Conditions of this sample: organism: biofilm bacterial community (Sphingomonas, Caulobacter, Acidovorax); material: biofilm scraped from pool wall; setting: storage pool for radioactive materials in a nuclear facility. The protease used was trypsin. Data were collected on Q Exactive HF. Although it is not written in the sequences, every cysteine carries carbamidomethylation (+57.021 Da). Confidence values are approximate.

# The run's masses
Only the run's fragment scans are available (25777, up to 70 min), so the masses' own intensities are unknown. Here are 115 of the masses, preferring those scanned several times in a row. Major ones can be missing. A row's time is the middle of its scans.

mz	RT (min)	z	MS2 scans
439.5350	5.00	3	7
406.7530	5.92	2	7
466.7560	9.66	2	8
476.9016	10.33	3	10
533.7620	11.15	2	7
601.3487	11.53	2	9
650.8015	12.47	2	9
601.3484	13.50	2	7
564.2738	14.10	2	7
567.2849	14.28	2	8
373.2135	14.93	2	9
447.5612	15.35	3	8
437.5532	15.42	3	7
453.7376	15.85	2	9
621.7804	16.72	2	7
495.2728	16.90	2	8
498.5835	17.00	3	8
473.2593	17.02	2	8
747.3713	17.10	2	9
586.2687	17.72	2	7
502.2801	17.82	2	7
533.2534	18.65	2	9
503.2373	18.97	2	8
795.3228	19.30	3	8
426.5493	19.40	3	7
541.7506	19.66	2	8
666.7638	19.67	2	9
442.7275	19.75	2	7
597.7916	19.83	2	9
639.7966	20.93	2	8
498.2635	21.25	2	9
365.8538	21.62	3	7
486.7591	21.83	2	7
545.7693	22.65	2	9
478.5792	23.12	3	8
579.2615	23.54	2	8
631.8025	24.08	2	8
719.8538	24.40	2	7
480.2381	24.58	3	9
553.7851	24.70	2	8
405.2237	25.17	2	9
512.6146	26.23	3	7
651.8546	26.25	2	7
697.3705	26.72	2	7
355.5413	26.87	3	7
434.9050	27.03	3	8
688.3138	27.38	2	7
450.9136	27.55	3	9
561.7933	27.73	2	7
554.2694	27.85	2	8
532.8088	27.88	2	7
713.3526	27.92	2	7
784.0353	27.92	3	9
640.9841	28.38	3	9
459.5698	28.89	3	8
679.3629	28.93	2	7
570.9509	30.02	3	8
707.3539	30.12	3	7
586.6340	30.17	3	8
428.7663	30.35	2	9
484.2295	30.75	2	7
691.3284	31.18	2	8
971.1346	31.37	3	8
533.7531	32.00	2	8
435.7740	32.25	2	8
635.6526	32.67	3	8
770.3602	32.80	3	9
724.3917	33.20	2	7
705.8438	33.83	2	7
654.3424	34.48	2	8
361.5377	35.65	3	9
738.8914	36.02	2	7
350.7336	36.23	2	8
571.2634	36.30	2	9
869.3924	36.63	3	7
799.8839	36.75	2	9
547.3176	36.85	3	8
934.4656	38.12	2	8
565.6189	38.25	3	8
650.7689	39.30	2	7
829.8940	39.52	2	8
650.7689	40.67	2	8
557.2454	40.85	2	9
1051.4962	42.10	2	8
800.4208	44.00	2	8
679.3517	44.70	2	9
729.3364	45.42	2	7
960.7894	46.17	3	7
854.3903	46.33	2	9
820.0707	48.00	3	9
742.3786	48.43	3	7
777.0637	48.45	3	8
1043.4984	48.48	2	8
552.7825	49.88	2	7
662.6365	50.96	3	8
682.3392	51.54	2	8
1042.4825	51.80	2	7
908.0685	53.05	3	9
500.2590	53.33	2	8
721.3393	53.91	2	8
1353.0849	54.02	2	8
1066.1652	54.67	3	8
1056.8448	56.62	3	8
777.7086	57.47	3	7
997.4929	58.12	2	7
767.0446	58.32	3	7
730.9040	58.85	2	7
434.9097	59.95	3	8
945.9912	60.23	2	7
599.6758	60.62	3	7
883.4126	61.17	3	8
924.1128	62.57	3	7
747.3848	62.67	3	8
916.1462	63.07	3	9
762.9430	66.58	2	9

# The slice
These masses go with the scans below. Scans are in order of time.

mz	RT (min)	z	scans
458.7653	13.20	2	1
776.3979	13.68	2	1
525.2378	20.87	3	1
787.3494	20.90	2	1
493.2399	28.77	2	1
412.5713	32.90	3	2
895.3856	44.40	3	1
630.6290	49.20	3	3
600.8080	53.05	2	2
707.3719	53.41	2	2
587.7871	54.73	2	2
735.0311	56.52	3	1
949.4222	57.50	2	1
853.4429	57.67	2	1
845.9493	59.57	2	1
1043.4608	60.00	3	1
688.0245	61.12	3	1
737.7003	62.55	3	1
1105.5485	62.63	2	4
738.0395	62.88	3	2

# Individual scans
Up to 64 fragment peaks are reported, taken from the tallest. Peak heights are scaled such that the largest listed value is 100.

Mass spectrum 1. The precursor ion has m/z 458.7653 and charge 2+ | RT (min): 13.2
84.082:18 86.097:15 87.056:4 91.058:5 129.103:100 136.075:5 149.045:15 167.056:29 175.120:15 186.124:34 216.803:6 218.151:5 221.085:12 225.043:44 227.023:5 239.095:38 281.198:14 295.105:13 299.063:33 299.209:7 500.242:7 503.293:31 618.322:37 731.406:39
Possible peptides: {"GKLDGSAIR": "85%"}
Assignments: 84.08 imm. K-NH3 | 86.10 imm. L/I | 175.12 y1 | 186.12 b2 | 281.20 b3-H2O | 299.21 b3 | 503.29 y5 | 618.32 y6 | 731.41 y7

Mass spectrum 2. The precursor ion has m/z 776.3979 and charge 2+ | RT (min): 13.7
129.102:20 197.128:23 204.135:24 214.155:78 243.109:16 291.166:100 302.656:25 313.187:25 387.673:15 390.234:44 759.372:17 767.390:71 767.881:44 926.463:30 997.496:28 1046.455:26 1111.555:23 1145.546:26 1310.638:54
Possible peptides: {"QIAQNAGHDGAVVSGK": "99%"}
Assignments: 129.10 y1-H2O | 204.14 y2 | 214.16 a2 | 243.11 internal-QN | 291.17 y3 | 313.19 b3 | 390.23 y4 | 767.39 p-H2O++ | 767.88 p-NH3++ | 926.46 y10 | 997.50 y11 | 1046.46 b11-NH3 | 1111.56 y12 | 1145.55 b12-NH3 | 1310.64 y14

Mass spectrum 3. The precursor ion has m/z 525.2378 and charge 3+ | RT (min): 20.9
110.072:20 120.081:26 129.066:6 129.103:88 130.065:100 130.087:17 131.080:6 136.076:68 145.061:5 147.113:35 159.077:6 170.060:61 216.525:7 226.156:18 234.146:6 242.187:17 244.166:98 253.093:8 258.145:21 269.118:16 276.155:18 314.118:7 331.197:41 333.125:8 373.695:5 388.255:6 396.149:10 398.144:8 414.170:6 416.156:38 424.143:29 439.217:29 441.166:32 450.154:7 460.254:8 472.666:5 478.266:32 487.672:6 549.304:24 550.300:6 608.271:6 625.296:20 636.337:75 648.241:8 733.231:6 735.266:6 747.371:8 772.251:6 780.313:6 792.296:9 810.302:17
Possible peptides: {"YDHYSSGQSAFSPK": "99%"}
Assignments: 110.07 imm. H | 120.08 imm. F | 129.10 y1-H2O | 130.09 y1-NH3 | 131.08 internal-SA-CO | 136.08 imm. Y | 145.06 internal-SG | 147.11 y1 | 159.08 internal-SA | 226.16 y2-H2O | 244.17 y2 | 253.09 internal-DH | 331.20 y3 | 373.70 y7-H2O++ | 398.14 b3-H2O | 416.16 b3 | 460.25 y4-H2O | 478.27 y4 | 549.30 y5 | 636.34 y6 | 648.24 b5-H2O | 735.27 b6-H2O | 747.37 y7-NH3 | 792.30 b7-H2O | 810.30 b7

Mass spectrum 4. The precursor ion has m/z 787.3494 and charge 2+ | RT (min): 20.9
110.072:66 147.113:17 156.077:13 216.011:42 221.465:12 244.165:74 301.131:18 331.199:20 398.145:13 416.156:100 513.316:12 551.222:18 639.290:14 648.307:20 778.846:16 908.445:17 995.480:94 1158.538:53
Same neutral mass as scan 3, in a different charge state and at about the same time. The peaks in common include scan 3's b3, y1, y2 and y3.
Possible peptides: {"YDHYSSGQSAFSPK": "99%"}
Assignments: 110.07 imm. H | 147.11 y1 | 244.17 y2 | 301.13 internal-HY | 331.20 y3 | 398.15 b3-H2O | 416.16 b3 | 639.29 y12-H2O++ | 648.31 y12++ | 778.85 p-NH3++ | 908.45 y9 | 995.48 y10 | 1158.54 y11

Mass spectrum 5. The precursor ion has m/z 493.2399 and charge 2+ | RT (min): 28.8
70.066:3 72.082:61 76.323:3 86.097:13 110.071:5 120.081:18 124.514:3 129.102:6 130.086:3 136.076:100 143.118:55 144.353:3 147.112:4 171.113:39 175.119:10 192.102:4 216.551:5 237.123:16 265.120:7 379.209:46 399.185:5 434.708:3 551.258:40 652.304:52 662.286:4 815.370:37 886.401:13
Possible peptides: {"VAYTGDFGR": "99%"}
Assignments: 72.08 imm. V | 120.08 imm. F | 136.08 imm. Y | 143.12 a2 | 171.11 b2 | 175.12 y1 | 237.12 internal-YT-CO | 265.12 internal-YT | 379.21 y3 | 399.19 y7-H2O++ | 551.26 y5 | 652.30 y6 | 815.37 y7 | 886.40 y8

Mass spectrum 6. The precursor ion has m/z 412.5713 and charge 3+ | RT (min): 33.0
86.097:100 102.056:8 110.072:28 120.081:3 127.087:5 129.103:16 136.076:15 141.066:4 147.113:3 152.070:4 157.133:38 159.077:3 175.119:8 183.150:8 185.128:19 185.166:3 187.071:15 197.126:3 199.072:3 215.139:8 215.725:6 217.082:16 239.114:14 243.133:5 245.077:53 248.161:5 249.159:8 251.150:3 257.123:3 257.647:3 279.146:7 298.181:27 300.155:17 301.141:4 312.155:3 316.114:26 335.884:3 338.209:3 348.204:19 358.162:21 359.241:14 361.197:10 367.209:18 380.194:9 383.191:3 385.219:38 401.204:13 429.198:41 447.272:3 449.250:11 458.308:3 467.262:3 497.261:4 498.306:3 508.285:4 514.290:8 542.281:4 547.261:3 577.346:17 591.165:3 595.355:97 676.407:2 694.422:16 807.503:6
Possible peptides: {"LADEIVPIHTK": "99%"}
Assignments: 86.10 imm. L/I | 102.06 imm. E | 110.07 imm. H | 129.10 y1-H2O | 147.11 y1 | 157.13 a2 | 159.08 internal-AD-CO | 185.13 b2 | 187.07 internal-AD | 215.14 internal-EI-CO | 217.08 internal-DE-CO | 239.11 internal-HT | 243.13 internal-EI | 245.08 internal-DE | 248.16 y2 | 251.15 internal-IH | 298.18 y5++ | 300.16 b3 | 316.11 internal-ADE | 348.20 internal-PIH | 358.16 internal-DEI | 367.21 y3-H2O | 385.22 y3 | 401.20 a4 | 429.20 b4 | 447.27 internal-VPIH | 449.25 internal-PIHT | 498.31 y4 | 514.29 a5 | 542.28 b5 | 577.35 y5-H2O | 595.36 y5 | 676.41 y6-H2O | 694.42 y6 | 807.50 y7

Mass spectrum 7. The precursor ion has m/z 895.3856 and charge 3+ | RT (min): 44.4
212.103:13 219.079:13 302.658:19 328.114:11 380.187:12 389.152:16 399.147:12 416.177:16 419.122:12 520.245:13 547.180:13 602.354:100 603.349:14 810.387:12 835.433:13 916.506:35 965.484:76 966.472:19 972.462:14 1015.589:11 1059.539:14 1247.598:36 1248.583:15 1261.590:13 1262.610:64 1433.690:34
Possible peptides: no confident match

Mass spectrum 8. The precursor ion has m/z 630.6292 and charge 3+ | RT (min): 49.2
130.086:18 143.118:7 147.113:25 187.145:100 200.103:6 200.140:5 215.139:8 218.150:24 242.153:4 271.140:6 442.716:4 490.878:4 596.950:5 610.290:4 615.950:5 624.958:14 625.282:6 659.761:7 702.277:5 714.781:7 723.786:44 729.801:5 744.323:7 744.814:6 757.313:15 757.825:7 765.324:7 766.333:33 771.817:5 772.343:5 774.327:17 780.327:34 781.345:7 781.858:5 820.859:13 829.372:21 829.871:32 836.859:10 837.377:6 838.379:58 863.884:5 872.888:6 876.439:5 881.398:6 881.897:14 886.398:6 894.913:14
Possible peptides: no peptide assigned

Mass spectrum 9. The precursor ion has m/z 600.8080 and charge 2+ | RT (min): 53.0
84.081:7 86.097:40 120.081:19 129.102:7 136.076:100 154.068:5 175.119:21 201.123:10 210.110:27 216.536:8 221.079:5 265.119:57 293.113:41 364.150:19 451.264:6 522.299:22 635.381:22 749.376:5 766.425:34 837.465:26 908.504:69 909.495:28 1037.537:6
Possible peptides: {"YEAAMLAYLR": "99%"}
Assignments: 86.10 imm. L/I | 136.08 imm. Y | 175.12 y1 | 265.12 a2 | 293.11 b2 | 364.15 b3 | 451.26 y3 | 522.30 y4 | 635.38 y5 | 766.43 y6 | 837.47 y7 | 908.50 y8 | 1037.54 y9

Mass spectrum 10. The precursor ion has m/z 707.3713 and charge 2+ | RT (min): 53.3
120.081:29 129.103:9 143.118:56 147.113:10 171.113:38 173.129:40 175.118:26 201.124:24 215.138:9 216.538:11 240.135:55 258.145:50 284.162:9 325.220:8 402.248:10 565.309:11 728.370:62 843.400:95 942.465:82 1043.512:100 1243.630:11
Possible peptides: {"GLSLTVDYYNIR": "99%"}
Assignments: 143.12 a2 | 171.11 b2 | 173.13 internal-LS-CO | 175.12 y1 | 201.12 internal-LS | 215.14 internal-LT | 240.14 b3-H2O | 258.15 b3 | 402.25 y3 | 565.31 y4 | 728.37 y5 | 843.40 y6 | 942.47 y7 | 1043.51 y8 | 1243.63 y10

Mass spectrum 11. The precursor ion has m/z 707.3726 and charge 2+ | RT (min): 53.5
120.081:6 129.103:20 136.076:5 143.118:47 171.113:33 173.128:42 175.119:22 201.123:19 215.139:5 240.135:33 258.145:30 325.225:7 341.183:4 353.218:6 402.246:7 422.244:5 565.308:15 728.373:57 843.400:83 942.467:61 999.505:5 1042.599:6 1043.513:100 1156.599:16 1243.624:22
The same precursor as scan 10 and at about the same time. The peaks in common include that scan's y1, y3, y4, y5, y6, y7, y8 and y10.
Possible peptides: {"GLSLTVDYYNIR": "99%"}
Assignments: 136.08 imm. Y | 143.12 a2 | 171.11 b2 | 173.13 internal-LS-CO | 175.12 y1 | 201.12 internal-LS | 215.14 internal-LT | 240.14 b3-H2O | 258.15 b3 | 353.22 b4-H2O | 402.25 y3 | 565.31 y4 | 728.37 y5 | 843.40 y6 | 942.47 y7 | 1043.51 y8 | 1156.60 y9 | 1243.62 y10

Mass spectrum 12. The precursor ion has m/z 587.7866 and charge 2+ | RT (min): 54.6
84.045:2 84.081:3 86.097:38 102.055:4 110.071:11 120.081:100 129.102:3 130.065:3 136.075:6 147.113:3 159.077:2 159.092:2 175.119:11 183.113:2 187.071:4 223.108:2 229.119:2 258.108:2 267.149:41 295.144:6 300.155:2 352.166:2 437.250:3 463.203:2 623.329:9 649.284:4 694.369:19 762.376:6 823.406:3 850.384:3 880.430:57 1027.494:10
Possible peptides: {"FFGEAWYVR": "99%"}
Assignments: 84.05 imm. E-H2O | 102.06 imm. E | 120.08 imm. F | 136.08 imm. Y | 159.08 internal-GE-CO | 159.09 imm. W | 175.12 y1 | 187.07 internal-GE | 258.11 internal-GEA | 267.15 a2 | 295.14 b2 | 352.17 b3 | 437.25 y3 | 463.20 b4-H2O | 623.33 y4 | 694.37 y5 | 823.41 y6 | 880.43 y7 | 1027.49 y8

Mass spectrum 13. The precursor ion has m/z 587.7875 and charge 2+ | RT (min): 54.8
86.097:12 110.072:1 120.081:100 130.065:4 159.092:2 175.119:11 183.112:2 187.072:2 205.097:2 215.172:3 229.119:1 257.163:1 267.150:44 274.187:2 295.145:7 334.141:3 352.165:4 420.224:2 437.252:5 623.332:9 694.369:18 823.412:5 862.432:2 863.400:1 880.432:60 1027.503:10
The same precursor as scan 12 and at about the same time. Shared peaks include that scan's b3, y1, y3, y4, y5, y6, y7 and y8.
Possible peptides: {"FFGEAWYVR": "99%"}
Assignments: 120.08 imm. F | 159.09 imm. W | 175.12 y1 | 187.07 internal-GE | 205.10 internal-FG | 257.16 y2-NH3 | 267.15 a2 | 274.19 y2 | 295.15 b2 | 334.14 internal-FGE | 352.17 b3 | 420.22 y3-NH3 | 437.25 y3 | 623.33 y4 | 694.37 y5 | 823.41 y6 | 863.40 y7-NH3 | 880.43 y7 | 1027.50 y8

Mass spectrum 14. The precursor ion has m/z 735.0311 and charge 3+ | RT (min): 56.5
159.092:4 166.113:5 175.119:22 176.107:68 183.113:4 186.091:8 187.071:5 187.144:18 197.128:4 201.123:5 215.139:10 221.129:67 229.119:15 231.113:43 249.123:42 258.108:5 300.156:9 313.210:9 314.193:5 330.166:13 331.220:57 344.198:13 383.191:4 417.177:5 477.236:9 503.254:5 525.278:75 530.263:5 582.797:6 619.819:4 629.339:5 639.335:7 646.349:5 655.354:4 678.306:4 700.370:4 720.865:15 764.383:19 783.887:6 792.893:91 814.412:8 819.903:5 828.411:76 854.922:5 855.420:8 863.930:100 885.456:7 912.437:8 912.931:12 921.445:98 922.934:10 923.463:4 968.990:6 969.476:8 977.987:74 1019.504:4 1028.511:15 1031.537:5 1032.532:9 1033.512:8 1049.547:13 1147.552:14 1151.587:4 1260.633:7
Possible peptides: {"FTLDAAGSYIDFANASIDRR": "99%"}
Assignments: 166.11 y2++ | 175.12 y1 | 183.11 internal-SI-H2O | 187.07 internal-DA | 187.14 internal-TL-CO | 197.13 internal-TL-H2O | 201.12 internal-SI | 215.14 internal-TL | 221.13 a2 | 229.12 internal-LD | 231.11 b2-H2O | 249.12 b2 | 258.11 internal-DAA | 300.16 internal-LDA | 313.21 y2-H2O | 314.19 y2-NH3 | 330.17 internal-TLD | 331.22 y2 | 344.20 b3-H2O | 477.24 b4 | 525.28 y9++ | 530.26 b5-H2O | 582.80 y10++ | 629.34 y5-NH3 | 639.34 y11++ | 700.37 y6-NH3 | 720.87 y12++ | 764.38 y13++ | 783.89 y14-H2O++ | 792.89 y14++ | 814.41 y7-NH3 | 819.90 y15-NH3++ | 828.41 y15++ | 854.92 y16-H2O++ | 855.42 y16-NH3++ | 863.93 y16++ | 885.46 y8-NH3 | 912.44 y17-H2O++ | 912.93 y17-NH3++ | 921.45 y17++ | 969.48 y18-NH3++ | 977.99 y18++ | 1019.50 y19-H2O++ | 1028.51 y19++ | 1031.54 y9-H2O | 1032.53 y9-NH3 | 1049.55 y9 | 1147.55 y10-NH3 | 1260.63 y11-NH3

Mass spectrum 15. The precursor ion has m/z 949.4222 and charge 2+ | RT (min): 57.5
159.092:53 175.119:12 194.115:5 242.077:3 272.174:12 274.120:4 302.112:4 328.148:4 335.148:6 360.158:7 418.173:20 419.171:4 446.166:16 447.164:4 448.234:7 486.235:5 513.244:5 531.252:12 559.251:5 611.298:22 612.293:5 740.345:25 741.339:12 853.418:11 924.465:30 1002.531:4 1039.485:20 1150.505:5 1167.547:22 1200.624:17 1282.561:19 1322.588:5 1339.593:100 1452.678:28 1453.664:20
Possible peptides: {"GSDWLGDQDAIEYLCR": "99%"}
Assignments: 159.09 imm. W | 175.12 y1 | 242.08 b3-H2O | 274.12 internal-LC | 302.11 internal-DW | 335.15 y2 | 418.17 a4 | 446.17 b4 | 448.23 y3 | 559.25 b5 | 611.30 y4 | 740.35 y5 | 853.42 y6 | 924.47 y7 | 1039.49 y8 | 1167.55 y9 | 1282.56 y10 | 1339.59 y11 | 1452.68 y12

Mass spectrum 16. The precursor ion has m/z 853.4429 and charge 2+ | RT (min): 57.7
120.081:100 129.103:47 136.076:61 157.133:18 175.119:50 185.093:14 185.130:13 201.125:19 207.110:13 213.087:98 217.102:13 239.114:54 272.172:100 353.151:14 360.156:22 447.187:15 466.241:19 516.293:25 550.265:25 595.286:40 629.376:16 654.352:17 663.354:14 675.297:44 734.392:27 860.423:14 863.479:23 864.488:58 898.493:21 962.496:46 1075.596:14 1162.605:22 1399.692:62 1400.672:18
Possible peptides: {"LAPDFSLDLALGQM(+15.99)AK": "90%"}
Assignments: 120.08 imm. F | 129.10 y1-H2O | 157.13 a2 | 185.13 b2 | 201.13 y2-NH3 | 360.16 internal-PDF | 447.19 internal-PDFS | 550.27 y5 | 663.35 y6 | 734.39 y7 | 962.50 y9 | 1075.60 y10 | 1162.61 y11

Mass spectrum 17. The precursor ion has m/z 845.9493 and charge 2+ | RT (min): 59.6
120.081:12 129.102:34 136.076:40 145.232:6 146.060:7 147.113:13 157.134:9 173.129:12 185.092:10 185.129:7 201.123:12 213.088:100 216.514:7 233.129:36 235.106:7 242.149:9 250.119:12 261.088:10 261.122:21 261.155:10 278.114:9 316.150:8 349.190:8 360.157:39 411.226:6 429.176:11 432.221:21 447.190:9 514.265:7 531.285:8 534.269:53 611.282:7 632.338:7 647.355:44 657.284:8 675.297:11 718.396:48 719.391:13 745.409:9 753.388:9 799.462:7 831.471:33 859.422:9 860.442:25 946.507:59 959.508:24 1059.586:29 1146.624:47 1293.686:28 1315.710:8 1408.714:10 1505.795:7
Possible peptides: {"LAPDFSLDLALGQMAK via the M+1 peak": "99%"}
Assignments: 120.08 imm. F | 129.10 y1-H2O | 147.11 y1 | 157.13 a2 | 185.09 internal-PD-CO | 185.13 b2 | 201.12 y2-NH3 | 213.09 internal-PD | 235.11 internal-FS | 242.15 internal-ALG | 316.15 internal-SLD | 349.19 y3 | 360.16 internal-PDF | 447.19 internal-PDFS | 534.27 y5 | 647.36 y6 | 675.30 internal-PDFSLD | 718.40 y7 | 753.39 y14++ | 831.47 y8 | 859.42 b8 | 946.51 y9 | 1059.59 y10 | 1146.62 y11 | 1293.69 y12 | 1408.71 y13

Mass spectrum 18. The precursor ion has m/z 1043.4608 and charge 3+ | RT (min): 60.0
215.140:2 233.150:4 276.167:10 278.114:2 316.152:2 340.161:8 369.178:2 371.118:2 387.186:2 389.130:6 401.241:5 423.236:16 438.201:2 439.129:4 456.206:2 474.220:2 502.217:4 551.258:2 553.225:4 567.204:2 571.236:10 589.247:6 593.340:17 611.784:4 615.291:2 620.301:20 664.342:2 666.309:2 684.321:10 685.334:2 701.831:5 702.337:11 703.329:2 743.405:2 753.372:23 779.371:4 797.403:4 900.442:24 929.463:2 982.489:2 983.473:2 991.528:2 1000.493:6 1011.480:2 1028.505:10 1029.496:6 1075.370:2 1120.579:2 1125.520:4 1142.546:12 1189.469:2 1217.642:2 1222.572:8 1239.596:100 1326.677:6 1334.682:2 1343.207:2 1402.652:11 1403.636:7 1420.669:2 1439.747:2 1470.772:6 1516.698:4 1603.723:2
Possible peptides: {"SLDGTDILNACYDSSNYPNQFCGLFTR": "99%"}
Assignments: 276.17 y2 | 278.11 internal-NY | 316.15 b3 | 340.16 internal-PNQ | 387.19 internal-LDGT | 389.13 internal-DGTD | 423.24 y3 | 439.13 internal-CYD | 456.21 b5-H2O | 474.22 b5 | 571.24 b6-H2O | 589.25 b6 | 593.34 y5 | 611.78 y10-NH3++ | 620.30 y10++ | 684.32 b7-H2O | 701.83 y11++ | 702.34 b7 | 753.37 y6 | 797.40 b8-H2O | 900.44 y7 | 929.46 b9 | 982.49 b10-H2O | 983.47 b10-NH3 | 1000.49 b10 | 1011.48 y8-NH3 | 1028.51 y8 | 1125.52 y9-NH3 | 1142.55 y9 | 1222.57 y10-NH3 | 1239.60 y10 | 1402.65 y11 | 1516.70 y12 | 1603.72 y13

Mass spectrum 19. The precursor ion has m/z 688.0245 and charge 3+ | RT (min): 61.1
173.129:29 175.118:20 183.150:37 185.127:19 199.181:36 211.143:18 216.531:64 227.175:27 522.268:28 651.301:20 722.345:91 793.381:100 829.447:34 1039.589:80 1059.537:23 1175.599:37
Possible peptides: {"ILFELDGVDGPLAAEAFER": "90%"}
Assignments: 175.12 y1 | 183.15 internal-PL-CO | 185.13 internal-LA | 199.18 a2 | 211.14 internal-PL | 227.18 b2 | 522.27 y4 | 651.30 y5 | 722.35 y6 | 793.38 y7 | 1059.54 b10

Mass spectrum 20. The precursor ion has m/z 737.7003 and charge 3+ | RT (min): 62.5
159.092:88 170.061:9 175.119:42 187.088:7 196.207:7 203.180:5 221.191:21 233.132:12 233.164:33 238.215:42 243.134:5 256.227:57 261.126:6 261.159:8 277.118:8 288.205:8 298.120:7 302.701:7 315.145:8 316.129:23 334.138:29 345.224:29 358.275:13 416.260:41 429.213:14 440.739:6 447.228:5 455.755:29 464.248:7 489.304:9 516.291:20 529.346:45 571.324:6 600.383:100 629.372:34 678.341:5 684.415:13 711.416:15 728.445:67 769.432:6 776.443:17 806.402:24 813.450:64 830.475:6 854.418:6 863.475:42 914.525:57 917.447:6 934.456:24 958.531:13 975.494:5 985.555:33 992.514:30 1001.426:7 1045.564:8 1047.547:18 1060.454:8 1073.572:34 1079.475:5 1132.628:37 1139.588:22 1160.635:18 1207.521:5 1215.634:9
Possible peptides: {"ADFLNDSDTVFAWQALAGIR via the M+1 peak": "98%"}
Assignments: 159.09 imm. W | 175.12 y1 | 233.16 internal-FL-CO | 261.16 internal-FL | 288.21 y2 | 315.15 internal-WQ | 316.13 b3-H2O | 334.14 b3 | 345.22 y3 | 416.26 y4 | 429.21 b4-H2O | 447.23 b4 | 529.35 y5 | 600.38 y6 | 711.42 y7-NH3 | 728.45 y7 | 914.53 y8 | 985.56 y9 | 1060.45 b10-H2O | 1132.63 y10 | 1207.52 b11-H2O

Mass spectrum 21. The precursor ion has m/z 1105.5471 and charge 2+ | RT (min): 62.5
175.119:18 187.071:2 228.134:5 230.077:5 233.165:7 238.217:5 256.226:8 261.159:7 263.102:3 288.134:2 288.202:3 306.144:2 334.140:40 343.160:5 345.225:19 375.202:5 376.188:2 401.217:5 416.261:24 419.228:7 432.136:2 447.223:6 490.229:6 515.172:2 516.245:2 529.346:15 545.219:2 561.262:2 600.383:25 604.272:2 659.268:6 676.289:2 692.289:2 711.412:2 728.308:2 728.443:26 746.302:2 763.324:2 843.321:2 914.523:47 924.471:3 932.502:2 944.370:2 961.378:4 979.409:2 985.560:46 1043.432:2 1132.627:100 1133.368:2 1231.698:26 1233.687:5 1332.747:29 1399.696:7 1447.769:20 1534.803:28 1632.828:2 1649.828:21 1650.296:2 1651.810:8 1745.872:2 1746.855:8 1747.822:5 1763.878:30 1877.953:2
Possible peptides: {"ADFLNDSDTVFAWQALAGIR": "99%"}
Assignments: 175.12 y1 | 187.07 b2 | 228.13 internal-LN | 230.08 internal-ND | 233.17 internal-FL-CO | 261.16 internal-FL | 263.10 internal-DF | 288.20 y2 | 306.14 a3 | 334.14 b3 | 343.16 internal-LND | 345.23 y3 | 375.20 internal-FLN | 376.19 internal-DFL | 416.26 y4 | 419.23 a4 | 432.14 internal-NDSD | 447.22 b4 | 490.23 internal-DFLN | 529.35 y5 | 561.26 b5 | 600.38 y6 | 659.27 b6-NH3 | 676.29 b6 | 711.41 y7-NH3 | 728.44 y7 | 746.30 b7-NH3 | 763.32 b7 | 914.52 y8 | 979.41 b9 | 985.56 y9 | 1132.63 y10 | 1231.70 y11 | 1332.75 y12 | 1447.77 y13 | 1534.80 y14 | 1649.83 y15 | 1745.87 y16-H2O | 1746.86 y16-NH3 | 1763.88 y16

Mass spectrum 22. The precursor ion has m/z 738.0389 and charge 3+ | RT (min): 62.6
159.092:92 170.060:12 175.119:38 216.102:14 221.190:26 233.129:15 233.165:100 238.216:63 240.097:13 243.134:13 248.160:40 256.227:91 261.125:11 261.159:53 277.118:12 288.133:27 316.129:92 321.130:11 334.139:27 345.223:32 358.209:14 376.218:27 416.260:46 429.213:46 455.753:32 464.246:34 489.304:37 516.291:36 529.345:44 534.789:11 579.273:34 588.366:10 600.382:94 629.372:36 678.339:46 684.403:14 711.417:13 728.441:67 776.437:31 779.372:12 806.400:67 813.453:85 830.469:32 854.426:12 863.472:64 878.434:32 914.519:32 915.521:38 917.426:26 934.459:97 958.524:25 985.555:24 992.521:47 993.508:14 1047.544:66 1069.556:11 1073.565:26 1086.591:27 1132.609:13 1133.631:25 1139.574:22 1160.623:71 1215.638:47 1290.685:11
Possible peptides: {"ADFLNDSDTVFAWQALAGIR via the M+2 peak": "98%"}
Assignments: 159.09 imm. W | 175.12 y1 | 316.13 b3-H2O | 334.14 b3 | 345.22 y3 | 416.26 y4 | 429.21 b4-H2O | 529.35 y5 | 600.38 y6 | 711.42 y7-NH3 | 728.44 y7 | 914.52 y8 | 915.52 y8 13C | 985.56 y9

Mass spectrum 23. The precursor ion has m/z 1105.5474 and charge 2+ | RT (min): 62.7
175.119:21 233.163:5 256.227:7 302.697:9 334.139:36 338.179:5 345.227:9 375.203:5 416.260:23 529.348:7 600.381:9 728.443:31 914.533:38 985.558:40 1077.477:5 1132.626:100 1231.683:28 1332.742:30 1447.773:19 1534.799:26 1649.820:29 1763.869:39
The same precursor as scan 21 and at about the same time. Recurring here: scan 21's y9, y10, y11, y12, y13, y14, y15 and y16.
Possible peptides: {"ADFLNDSDTVFAWQALAGIR": "99%"}
Assignments: 175.12 y1 | 334.14 b3 | 345.23 y3 | 375.20 internal-FLN | 416.26 y4 | 529.35 y5 | 600.38 y6 | 728.44 y7 | 914.53 y8 | 985.56 y9 | 1132.63 y10 | 1231.68 y11 | 1332.74 y12 | 1447.77 y13 | 1534.80 y14 | 1649.82 y15 | 1763.87 y16

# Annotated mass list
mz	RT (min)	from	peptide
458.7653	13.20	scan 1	GKLDGSAIR
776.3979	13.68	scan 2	QIAQNAGHDGAVVSGK
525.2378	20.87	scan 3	YDHYSSGQSAFSPK
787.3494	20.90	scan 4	YDHYSSGQSAFSPK
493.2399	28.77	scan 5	VAYTGDFGR
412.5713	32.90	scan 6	LADEIVPIHTK
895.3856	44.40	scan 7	unknown
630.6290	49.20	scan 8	unknown
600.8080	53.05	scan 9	YEAAMLAYLR
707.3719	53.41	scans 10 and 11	GLSLTVDYYNIR
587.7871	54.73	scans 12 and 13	FFGEAWYVR
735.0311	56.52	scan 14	FTLDAAGSYIDFANASIDRR
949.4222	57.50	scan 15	GSDWLGDQDAIEYLCR
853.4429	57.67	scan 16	LAPDFSLDLALGQM(+15.99)AK
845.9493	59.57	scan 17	LAPDFSLDLALGQMAK via the M+1 peak
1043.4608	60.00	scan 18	SLDGTDILNACYDSSNYPNQFCGLFTR
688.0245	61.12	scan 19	ILFELDGVDGPLAAEAFER
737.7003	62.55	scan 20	ADFLNDSDTVFAWQALAGIR via the M+1 peak
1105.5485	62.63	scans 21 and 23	ADFLNDSDTVFAWQALAGIR
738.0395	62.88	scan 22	ADFLNDSDTVFAWQALAGIR via the M+2 peak